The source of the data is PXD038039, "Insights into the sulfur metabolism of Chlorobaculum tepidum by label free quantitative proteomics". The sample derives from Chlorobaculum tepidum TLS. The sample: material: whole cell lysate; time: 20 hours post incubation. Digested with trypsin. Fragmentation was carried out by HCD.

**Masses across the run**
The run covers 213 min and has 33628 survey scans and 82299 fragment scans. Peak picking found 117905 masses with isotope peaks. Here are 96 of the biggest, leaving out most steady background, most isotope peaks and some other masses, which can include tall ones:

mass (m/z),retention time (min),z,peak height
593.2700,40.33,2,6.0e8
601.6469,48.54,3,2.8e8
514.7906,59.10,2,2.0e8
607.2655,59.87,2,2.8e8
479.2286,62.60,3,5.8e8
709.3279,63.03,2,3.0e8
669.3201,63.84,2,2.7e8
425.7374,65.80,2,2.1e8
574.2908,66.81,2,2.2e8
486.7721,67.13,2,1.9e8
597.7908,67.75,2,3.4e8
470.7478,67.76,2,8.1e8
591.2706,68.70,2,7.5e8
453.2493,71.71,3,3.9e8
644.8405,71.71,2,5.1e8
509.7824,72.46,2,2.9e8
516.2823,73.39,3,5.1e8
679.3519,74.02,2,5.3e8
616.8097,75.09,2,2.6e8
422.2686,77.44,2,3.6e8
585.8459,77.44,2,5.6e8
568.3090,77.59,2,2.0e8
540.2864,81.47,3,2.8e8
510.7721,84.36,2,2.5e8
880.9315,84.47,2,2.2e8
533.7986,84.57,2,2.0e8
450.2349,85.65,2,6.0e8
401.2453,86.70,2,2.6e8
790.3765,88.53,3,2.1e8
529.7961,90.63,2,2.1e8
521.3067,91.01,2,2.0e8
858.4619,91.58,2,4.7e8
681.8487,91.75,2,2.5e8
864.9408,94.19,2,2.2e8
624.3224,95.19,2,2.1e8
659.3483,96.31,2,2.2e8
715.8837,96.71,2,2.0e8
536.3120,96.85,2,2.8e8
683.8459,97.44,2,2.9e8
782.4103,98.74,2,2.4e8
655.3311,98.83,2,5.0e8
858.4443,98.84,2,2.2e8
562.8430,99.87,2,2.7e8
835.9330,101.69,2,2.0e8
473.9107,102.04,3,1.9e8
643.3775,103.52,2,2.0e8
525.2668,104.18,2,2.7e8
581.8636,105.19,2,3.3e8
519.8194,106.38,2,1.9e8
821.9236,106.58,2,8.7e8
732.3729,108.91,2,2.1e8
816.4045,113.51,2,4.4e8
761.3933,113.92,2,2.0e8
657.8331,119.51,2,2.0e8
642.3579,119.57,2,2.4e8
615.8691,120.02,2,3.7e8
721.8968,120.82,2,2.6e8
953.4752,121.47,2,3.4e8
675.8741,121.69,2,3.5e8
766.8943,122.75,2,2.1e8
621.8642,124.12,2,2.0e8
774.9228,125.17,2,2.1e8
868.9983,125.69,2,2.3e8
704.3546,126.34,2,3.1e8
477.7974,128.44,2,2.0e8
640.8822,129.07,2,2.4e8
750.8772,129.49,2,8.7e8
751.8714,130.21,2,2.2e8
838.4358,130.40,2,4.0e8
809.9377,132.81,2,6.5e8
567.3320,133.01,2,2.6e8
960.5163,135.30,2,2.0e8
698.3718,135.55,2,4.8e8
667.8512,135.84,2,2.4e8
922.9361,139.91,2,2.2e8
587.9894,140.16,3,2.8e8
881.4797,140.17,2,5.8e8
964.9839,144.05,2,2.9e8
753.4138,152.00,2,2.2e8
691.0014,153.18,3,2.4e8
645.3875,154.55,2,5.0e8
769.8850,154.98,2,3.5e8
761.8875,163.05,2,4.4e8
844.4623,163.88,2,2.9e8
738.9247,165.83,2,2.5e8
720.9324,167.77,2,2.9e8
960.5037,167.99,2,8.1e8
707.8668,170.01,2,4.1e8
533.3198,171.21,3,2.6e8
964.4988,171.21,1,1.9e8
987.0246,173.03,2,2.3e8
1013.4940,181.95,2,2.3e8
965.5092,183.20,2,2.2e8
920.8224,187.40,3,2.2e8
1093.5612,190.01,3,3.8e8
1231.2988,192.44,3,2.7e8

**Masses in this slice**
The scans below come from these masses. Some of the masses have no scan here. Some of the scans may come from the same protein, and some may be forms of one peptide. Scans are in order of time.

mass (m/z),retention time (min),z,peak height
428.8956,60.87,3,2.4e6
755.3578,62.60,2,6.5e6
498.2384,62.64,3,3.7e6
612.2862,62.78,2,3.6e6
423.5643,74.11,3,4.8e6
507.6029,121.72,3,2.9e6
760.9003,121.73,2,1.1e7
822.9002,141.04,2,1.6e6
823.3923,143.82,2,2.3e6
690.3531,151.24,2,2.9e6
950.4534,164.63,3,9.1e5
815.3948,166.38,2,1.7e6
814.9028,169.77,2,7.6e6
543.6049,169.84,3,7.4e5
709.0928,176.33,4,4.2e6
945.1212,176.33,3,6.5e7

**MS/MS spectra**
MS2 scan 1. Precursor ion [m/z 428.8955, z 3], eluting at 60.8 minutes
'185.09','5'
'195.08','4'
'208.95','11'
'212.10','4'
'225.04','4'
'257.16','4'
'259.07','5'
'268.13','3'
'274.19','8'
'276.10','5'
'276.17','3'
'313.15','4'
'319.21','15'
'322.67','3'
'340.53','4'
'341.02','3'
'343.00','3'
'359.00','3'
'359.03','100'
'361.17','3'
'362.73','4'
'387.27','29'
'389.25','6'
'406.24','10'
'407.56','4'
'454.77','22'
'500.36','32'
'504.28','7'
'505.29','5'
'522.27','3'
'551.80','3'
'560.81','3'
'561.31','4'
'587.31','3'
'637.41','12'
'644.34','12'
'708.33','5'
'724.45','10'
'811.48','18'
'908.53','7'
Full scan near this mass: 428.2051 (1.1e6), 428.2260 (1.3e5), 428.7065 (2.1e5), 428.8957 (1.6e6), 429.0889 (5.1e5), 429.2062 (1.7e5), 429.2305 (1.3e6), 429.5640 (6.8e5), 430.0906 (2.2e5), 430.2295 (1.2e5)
Plausible peptides:
1. M[+15.9949]QTPSSHIIVR 99%
Source protein: 3-dehydroquinate synthase (aroB, Q8KCK9)
Assigned peaks:
internal-PS 185.09
b(2)-CH4SO 212.10
y(2)-NH3 257.16
b(2)-NH3 259.07
y(2) 274.19
b(2) 276.10
b(3)-CH4SO 313.15
y(5)²⁺ 319.21
y(6)²⁺ 362.73
y(3) 387.27
y(7)²⁺ 406.24
parent-CH4SO³⁺ 407.56
y(8)²⁺ 454.77
y(4) 500.36
y(9)²⁺ 505.29
internal-PSSHI 522.27
y(10)-NH3²⁺ 560.81
y(10)-NH3²⁺ iso1 561.31
y(5) 637.41
y(6) 724.45
y(7) 811.48
y(8) 908.53

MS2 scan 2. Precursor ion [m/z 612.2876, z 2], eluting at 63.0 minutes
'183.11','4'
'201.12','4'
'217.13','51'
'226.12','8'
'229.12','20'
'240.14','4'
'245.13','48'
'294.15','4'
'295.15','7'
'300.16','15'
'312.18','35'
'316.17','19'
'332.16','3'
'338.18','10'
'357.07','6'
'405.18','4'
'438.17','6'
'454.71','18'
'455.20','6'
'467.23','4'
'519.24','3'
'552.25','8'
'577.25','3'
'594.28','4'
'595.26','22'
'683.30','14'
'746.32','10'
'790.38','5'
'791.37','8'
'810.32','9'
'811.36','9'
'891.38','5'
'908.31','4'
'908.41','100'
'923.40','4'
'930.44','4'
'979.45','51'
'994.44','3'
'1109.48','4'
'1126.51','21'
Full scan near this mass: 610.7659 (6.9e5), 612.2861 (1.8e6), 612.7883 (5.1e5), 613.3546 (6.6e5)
Plausible peptides:
1. PFAPQSEEYR 99%
Source protein: L-cysteine S-thiosulfotransferase subunit SoxA (soxA, Q8KDM7)
Assigned peaks:
a(2) 217.13
internal-PQ 226.12
b(2) 245.13
b(3) 316.17
y(2) 338.18
y(7)²⁺ 454.71
y(3) 467.23
y(5) 683.30
y(6) 811.36
y(7)-NH3 891.38
y(7) 908.41
y(8) 979.45
y(9) 1126.51

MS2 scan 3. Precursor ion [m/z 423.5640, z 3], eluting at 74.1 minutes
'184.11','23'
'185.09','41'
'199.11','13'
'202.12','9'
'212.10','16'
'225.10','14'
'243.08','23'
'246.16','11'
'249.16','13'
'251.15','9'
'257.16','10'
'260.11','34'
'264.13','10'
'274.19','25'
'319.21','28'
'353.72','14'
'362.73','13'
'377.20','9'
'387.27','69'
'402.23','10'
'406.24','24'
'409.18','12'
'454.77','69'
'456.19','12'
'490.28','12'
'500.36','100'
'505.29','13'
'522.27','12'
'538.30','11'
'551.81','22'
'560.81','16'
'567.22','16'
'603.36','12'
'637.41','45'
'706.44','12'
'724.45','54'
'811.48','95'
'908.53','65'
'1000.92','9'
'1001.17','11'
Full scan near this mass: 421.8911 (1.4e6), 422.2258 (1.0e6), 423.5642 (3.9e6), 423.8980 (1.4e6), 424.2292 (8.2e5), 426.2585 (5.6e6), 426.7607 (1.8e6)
Compared with scan 1, the neutral mass is about 15.99 Da lighter. The peaks in common include that scan's y(5)²⁺, y(6), y(6)²⁺, y(7), y(7)²⁺, y(8), y(8)²⁺ and y(9)²⁺. Moved by the same mass: that scan's b(2) to 260.11.
Plausible peptides:
1. MQTPSSHIIVR 99%
Source protein: 3-dehydroquinate synthase (aroB, Q8KCK9)
Assigned peaks:
internal-PS 185.09
internal-TP 199.11
internal-SH 225.10
b(2)-NH3 243.08
internal-HI 251.15
y(2)-NH3 257.16
b(2) 260.11
y(2) 274.19
y(5)²⁺ 319.21
y(6)-H2O²⁺ 353.72
y(6)²⁺ 362.73
y(3) 387.27
y(7)²⁺ 406.24
internal-PSSH 409.18
y(8)²⁺ 454.77
y(4) 500.36
y(9)²⁺ 505.29
internal-PSSHI 522.27
y(10)-NH3²⁺ 560.81
y(5) 637.41
y(6)-H2O 706.44
y(6) 724.45
y(7) 811.48
y(8) 908.53

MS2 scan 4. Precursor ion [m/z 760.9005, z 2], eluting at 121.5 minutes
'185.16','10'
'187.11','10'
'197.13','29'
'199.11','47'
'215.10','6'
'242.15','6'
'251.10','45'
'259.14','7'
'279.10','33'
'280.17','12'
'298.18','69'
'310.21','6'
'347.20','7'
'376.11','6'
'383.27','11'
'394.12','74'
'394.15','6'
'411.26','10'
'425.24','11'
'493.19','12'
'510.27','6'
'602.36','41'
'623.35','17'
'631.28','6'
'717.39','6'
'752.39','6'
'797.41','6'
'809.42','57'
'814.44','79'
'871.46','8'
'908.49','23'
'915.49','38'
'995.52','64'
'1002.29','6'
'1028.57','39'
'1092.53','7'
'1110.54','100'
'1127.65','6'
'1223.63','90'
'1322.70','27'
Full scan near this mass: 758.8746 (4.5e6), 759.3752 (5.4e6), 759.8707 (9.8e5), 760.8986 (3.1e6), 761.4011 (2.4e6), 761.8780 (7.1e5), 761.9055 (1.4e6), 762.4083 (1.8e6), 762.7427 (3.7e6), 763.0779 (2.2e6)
Plausible peptides:
1. TPVIDSVGELYATR 99%
Source protein: 3-dehydroquinate synthase (aroB, Q8KCK9)
Assigned peaks:
internal-SV 187.11
internal-PV 197.13
b(2) 199.11
y(2)-NH3 259.14
b(3)-H2O 280.17
b(3) 298.18
internal-PVI 310.21
y(3) 347.20
a(4) 383.27
b(4) 411.26
internal-PVID 425.24
y(4) 510.27
y(5) 623.35
y(6) 752.39
y(7) 809.42
y(8) 908.49
y(9) 995.52
y(10)-H2O 1092.53
y(10) 1110.54
y(11) 1223.63
y(12) 1322.70
Probable co-eluting peptide: DYDVLTPDGSVALR [z=2] - b(2) 279.10, b(3) 394.12, b(4) 493.19, y(6) 602.36, y(7) 717.39, y(8) 814.44, y(9) 915.49, y(10) 1028.57, y(11) 1127.65

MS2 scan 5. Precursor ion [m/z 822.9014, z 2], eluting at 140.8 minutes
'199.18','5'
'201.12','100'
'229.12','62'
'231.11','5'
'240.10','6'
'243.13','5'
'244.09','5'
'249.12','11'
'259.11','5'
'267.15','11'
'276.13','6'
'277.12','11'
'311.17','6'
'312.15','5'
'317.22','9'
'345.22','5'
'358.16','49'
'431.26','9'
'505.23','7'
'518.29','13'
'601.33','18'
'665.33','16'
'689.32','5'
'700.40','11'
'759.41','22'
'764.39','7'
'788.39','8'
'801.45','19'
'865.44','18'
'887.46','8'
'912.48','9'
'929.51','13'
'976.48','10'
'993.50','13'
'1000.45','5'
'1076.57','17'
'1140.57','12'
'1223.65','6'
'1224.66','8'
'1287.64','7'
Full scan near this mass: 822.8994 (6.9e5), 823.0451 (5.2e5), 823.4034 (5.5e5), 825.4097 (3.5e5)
Plausible peptides:
1. DLEFFQTVM[+15.9949]SNGLK 99%
Source protein: L-cysteine S-thiosulfotransferase subunit SoxA (soxA, Q8KDM7)
Assigned peaks:
a(2) 201.12
b(2) 229.12
internal-LE 243.13
internal-EF-CO 249.12
internal-SNG 259.11
internal-FQ 276.13
internal-EF 277.12
y(3) 317.22
b(3) 358.16
y(4) 431.26
b(4) 505.23
y(5) 518.29
y(6)-CH4SO 601.33
y(6) 665.33
y(7)-CH4SO 700.40
y(7) 764.39
y(8)-CH4SO 801.45
y(8) 865.44
y(9)-CH4SO 929.51
y(9)-NH3 976.48
y(9) 993.50
y(10)-CH4SO 1076.57
y(10) 1140.57
y(11)-CH4SO 1223.65
y(11)-CH4SO iso1 1224.66
y(11) 1287.64

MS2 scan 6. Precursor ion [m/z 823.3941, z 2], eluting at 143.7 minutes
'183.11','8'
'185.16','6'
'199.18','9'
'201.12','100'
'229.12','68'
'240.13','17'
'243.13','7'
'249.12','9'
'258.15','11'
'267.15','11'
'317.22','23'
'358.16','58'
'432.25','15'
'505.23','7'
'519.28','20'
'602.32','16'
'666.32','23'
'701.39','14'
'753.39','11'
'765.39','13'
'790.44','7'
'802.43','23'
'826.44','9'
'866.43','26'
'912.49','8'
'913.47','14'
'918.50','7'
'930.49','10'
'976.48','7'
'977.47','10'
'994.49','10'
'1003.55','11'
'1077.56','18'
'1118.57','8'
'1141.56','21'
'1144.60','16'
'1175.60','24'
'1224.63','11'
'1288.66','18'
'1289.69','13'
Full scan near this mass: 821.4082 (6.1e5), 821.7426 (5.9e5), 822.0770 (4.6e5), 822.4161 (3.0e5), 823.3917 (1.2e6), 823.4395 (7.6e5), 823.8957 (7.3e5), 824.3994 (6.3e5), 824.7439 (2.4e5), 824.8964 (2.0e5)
Compared with scan 5, this peptide measures about 0.99 Da heavier. Recurring here: that scan's b(2), b(3), b(4) and y(3). Moved by the same mass: scan 5's y(4) to 432.25, y(5) to 519.28, y(6) to 666.32, y(7) to 765.39, y(8) to 866.43.
Plausible peptides:
1. DLEFFQTVM[+15.9949]SN[+0.9840]GLK 99%
Source protein: L-cysteine S-thiosulfotransferase subunit SoxA (soxA, Q8KDM7)
Assigned peaks:
a(2) 201.12
b(2) 229.12
internal-LE 243.13
y(3) 317.22
b(3) 358.16
y(4) 432.25
b(4) 505.23
y(5) 519.28
y(6)-CH4SO 602.32
y(6) 666.32
y(7)-CH4SO 701.39
y(7) 765.39
y(8)-CH4SO 802.43
y(8) 866.43
y(9)-CH4SO 930.49
y(9)-H2O 976.48
y(9)-NH3 977.47
y(9) 994.49
y(10)-CH4SO 1077.56
y(10) 1141.56
y(11)-CH4SO 1224.63

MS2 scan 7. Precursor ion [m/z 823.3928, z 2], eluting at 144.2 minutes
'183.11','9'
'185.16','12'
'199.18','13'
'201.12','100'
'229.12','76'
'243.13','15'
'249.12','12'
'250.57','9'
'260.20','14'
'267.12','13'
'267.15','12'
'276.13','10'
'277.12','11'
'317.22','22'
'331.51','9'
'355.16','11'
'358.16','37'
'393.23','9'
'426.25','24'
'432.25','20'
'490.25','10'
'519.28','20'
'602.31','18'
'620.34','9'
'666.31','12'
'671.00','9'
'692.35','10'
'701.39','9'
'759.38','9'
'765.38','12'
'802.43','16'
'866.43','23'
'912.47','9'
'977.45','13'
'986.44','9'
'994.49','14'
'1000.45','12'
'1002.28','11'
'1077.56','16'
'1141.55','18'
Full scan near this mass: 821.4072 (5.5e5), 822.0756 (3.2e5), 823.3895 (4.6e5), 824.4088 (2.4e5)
Same precursor as scan 6. The peaks in common include that scan's y(3), y(4), y(5), y(6), y(7), y(8), y(9) and y(10).
Plausible peptides:
1. DLEFFQTVM[+15.9949]SN[+0.9840]GLK 99%
Source protein: L-cysteine S-thiosulfotransferase subunit SoxA (soxA, Q8KDM7)
Assigned peaks:
a(2) 201.12
b(2) 229.12
internal-LE 243.13
internal-EF-CO 249.12
y(2) 260.20
internal-FQ 276.13
internal-EF 277.12
y(3) 317.22
b(3) 358.16
y(4) 432.25
y(5) 519.28
y(6) 666.31
y(7)-CH4SO 701.39
y(7) 765.38
y(8)-CH4SO 802.43
y(8) 866.43
y(9)-NH3 977.45
y(9) 994.49
y(10)-CH4SO 1077.56
y(10) 1141.55

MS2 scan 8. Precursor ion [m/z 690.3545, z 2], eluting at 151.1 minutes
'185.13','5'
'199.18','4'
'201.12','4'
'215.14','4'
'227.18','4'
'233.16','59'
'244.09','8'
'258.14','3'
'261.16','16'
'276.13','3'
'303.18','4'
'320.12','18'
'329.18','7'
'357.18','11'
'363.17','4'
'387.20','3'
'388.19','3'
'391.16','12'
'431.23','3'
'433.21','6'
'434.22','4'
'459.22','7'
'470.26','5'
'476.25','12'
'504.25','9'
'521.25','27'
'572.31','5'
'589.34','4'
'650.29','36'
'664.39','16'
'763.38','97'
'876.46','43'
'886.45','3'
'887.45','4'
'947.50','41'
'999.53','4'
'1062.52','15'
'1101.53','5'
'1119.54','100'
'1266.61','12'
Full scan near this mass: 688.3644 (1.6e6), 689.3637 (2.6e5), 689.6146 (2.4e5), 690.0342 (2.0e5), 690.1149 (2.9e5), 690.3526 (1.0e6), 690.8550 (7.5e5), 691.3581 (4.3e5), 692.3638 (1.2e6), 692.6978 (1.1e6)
Plausible peptides:
1. LFGDAIIESMQR 99%
Source protein: 3-dehydroquinate synthase (aroB, Q8KCK9)
Assigned peaks:
internal-AI 185.13
internal-II-CO 199.18
internal-II 227.18
a(2) 233.16
internal-GDA 244.09
b(2) 261.16
y(2) 303.18
internal-FGD 320.12
internal-GDAI 357.18
internal-FGDA 391.16
b(4) 433.21
y(3) 434.22
a(5) 476.25
b(5) 504.25
y(4) 521.25
y(5) 650.29
y(6) 763.38
y(7) 876.46
y(8) 947.50
y(9) 1062.52
y(10)-H2O 1101.53
y(10) 1119.54
y(11) 1266.61

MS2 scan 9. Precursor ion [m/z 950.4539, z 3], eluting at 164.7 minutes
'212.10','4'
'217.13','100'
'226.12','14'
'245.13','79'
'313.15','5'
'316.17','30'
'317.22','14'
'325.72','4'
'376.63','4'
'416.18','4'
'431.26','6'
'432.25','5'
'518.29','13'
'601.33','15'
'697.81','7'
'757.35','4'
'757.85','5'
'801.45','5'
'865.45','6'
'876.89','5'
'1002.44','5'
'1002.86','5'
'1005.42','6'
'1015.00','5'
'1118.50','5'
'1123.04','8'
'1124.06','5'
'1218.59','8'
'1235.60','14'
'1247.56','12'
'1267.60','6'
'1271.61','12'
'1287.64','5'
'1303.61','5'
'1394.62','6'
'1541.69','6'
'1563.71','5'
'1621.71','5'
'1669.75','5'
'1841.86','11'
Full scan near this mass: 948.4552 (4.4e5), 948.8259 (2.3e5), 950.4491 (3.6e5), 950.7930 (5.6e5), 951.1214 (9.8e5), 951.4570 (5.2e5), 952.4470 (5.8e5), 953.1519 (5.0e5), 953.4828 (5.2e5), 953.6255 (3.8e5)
Compared with scan 5, this peptide measures about 1204.55 Da heavier. Shared peaks include scan 5's y(3), y(4), y(5), y(8) and y(11).
Plausible peptides:
1. PFAPQSEEYRDLEFFQTVM[+15.9949]SNGLK 90%
Source protein: L-cysteine S-thiosulfotransferase subunit SoxA (soxA, Q8KDM7)
Assigned peaks:
a(2) 217.13
internal-PQ 226.12
b(2) 245.13
internal-PQS 313.15
b(3) 316.17
y(3) 317.22
y(4) 431.26
y(5) 518.29
y(6)-CH4SO 601.33
b(7) 757.35
y(8)-CH4SO 801.45
y(8) 865.45
y(21)-CH4SO²⁺ 1235.60
y(21)²⁺ 1267.60
y(11) 1287.64

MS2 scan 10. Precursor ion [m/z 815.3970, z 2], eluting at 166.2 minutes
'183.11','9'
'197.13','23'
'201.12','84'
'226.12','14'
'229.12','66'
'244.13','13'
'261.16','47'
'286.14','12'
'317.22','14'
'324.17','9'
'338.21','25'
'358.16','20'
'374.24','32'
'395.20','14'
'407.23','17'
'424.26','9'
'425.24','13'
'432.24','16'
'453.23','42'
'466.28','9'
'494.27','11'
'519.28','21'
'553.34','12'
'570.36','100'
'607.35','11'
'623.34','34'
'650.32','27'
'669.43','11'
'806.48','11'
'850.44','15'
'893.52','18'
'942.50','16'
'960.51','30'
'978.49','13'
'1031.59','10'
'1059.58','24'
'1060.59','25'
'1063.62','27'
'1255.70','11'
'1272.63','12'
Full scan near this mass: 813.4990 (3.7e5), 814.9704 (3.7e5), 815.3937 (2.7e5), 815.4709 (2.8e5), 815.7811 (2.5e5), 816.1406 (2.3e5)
Compared with scan 7, this peptide measures about 15.99 Da lighter. Recurring here: that scan's b(2), b(3), y(3), y(4) and y(5). Moved by the same mass: scan 7's y(6) to 650.32, y(8) to 850.44, y(9) to 978.49.
Plausible peptides:
1. DLEFFQTVMSN[+0.9840]GLK 99%
Source protein: L-cysteine S-thiosulfotransferase subunit SoxA (soxA, Q8KDM7)
Assigned peaks:
a(2) 201.12
b(2) 229.12
internal-N[+0.9840]GL 286.14
y(3) 317.22
b(3) 358.16
y(4) 432.24
y(5) 519.28
y(6) 650.32
y(8) 850.44
y(9) 978.49
y(11) 1272.63

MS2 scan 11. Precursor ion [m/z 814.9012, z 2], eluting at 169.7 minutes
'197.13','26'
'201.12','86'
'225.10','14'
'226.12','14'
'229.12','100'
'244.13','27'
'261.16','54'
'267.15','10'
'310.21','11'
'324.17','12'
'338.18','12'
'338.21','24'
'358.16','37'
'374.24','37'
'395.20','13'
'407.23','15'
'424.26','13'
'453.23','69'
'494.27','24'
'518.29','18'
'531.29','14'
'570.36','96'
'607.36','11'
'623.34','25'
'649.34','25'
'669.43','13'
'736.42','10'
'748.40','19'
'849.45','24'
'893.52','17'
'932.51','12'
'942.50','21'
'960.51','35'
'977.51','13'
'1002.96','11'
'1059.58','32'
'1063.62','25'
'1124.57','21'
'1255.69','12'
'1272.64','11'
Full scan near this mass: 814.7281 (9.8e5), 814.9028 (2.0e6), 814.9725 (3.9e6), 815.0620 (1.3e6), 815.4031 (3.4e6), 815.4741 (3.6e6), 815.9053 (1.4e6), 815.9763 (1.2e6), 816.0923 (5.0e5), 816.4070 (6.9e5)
Relative to scan 10, the neutral mass is about 0.99 Da lighter. Recurring here: scan 10's b(2) and b(3). Shifted by that mass: scan 10's y(5) to 518.29, y(6) to 649.34, y(8) to 849.45, y(9) to 977.51.
Plausible peptides:
1. DLEFFQTVMSNGLK 99%
Source protein: L-cysteine S-thiosulfotransferase subunit SoxA (soxA, Q8KDM7)
Assigned peaks:
a(2) 201.12
b(2) 229.12
b(3) 358.16
y(5) 518.29
y(6) 649.34
y(7) 748.40
y(8) 849.45
y(9) 977.51
y(10) 1124.57

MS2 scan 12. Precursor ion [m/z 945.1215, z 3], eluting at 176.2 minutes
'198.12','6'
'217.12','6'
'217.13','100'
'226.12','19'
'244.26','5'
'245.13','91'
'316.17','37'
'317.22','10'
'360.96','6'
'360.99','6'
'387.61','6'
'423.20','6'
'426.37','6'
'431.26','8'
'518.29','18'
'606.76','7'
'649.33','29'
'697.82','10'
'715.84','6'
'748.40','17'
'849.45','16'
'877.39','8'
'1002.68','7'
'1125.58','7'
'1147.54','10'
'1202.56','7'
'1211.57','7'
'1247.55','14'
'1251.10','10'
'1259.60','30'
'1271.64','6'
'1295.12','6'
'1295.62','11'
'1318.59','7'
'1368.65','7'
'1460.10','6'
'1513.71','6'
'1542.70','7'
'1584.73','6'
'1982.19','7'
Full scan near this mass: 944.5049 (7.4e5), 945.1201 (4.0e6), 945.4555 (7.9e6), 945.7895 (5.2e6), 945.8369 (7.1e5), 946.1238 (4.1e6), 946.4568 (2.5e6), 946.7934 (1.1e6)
Compared with scan 9, the neutral mass is about 16.00 Da lighter. Shared peaks include scan 9's b(2), b(3), y(3), y(4) and y(5). Shifted by that mass, divided by the ion's charge: scan 9's y(8) to 849.45, y(11) to 1271.64, y(21)²⁺ to 1259.60.
Plausible peptides:
1. PFAPQSEEYRDLEFFQTVMSNGLK 90%
Source protein: L-cysteine S-thiosulfotransferase subunit SoxA (soxA, Q8KDM7)
Assigned peaks:
internal-PQ-CO 198.12
a(2) 217.13
internal-PQ 226.12
b(2) 245.13
b(3) 316.17
y(3) 317.22
internal-FFQ 423.20
y(4) 431.26
y(5) 518.29
y(6) 649.33
y(7) 748.40
y(8) 849.45
y(20)-NH3²⁺ 1202.56
y(21)-NH3²⁺ 1251.10
y(21)²⁺ 1259.60
y(11) 1271.64
y(22)²⁺ 1295.12
y(22)²⁺ iso1 1295.62
y(23)²⁺ 1368.65

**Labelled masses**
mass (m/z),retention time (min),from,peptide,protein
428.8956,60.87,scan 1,M[+15.9949]QTPSSHIIVR,aroB
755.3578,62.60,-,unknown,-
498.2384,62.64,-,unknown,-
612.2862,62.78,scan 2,PFAPQSEEYR,soxA
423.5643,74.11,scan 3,MQTPSSHIIVR,aroB
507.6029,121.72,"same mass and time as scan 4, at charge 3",TPVIDSVGELYATR,aroB
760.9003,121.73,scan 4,TPVIDSVGELYATR,aroB
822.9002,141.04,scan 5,DLEFFQTVM[+15.9949]SNGLK,soxA
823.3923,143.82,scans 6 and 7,DLEFFQTVM[+15.9949]SN[+0.9840]GLK,soxA
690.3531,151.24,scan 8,LFGDAIIESMQR,aroB
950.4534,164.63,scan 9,PFAPQSEEYRDLEFFQTVM[+15.9949]SNGLK,soxA
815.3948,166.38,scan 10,DLEFFQTVMSN[+0.9840]GLK,soxA
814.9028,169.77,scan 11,DLEFFQTVMSNGLK,soxA
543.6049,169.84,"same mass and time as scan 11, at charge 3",DLEFFQTVMSNGLK,soxA
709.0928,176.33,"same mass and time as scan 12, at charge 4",PFAPQSEEYRDLEFFQTVMSNGLK,soxA
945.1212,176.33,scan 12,PFAPQSEEYRDLEFFQTVMSNGLK,soxA

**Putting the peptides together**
- Scans 1, 3, 4 and 8: 3 peptides of 3-dehydroquinate synthase (aroB, Q8KCK9). These scans cover residues 1-25 and 42-53 of its 368 residues.
- Scans 2, 5, 6, 7, 9, 10, 11 and 12: 3 peptides of L-cysteine S-thiosulfotransferase subunit SoxA (soxA, Q8KDM7). These scans cover residues 255-278 of its 286 residues.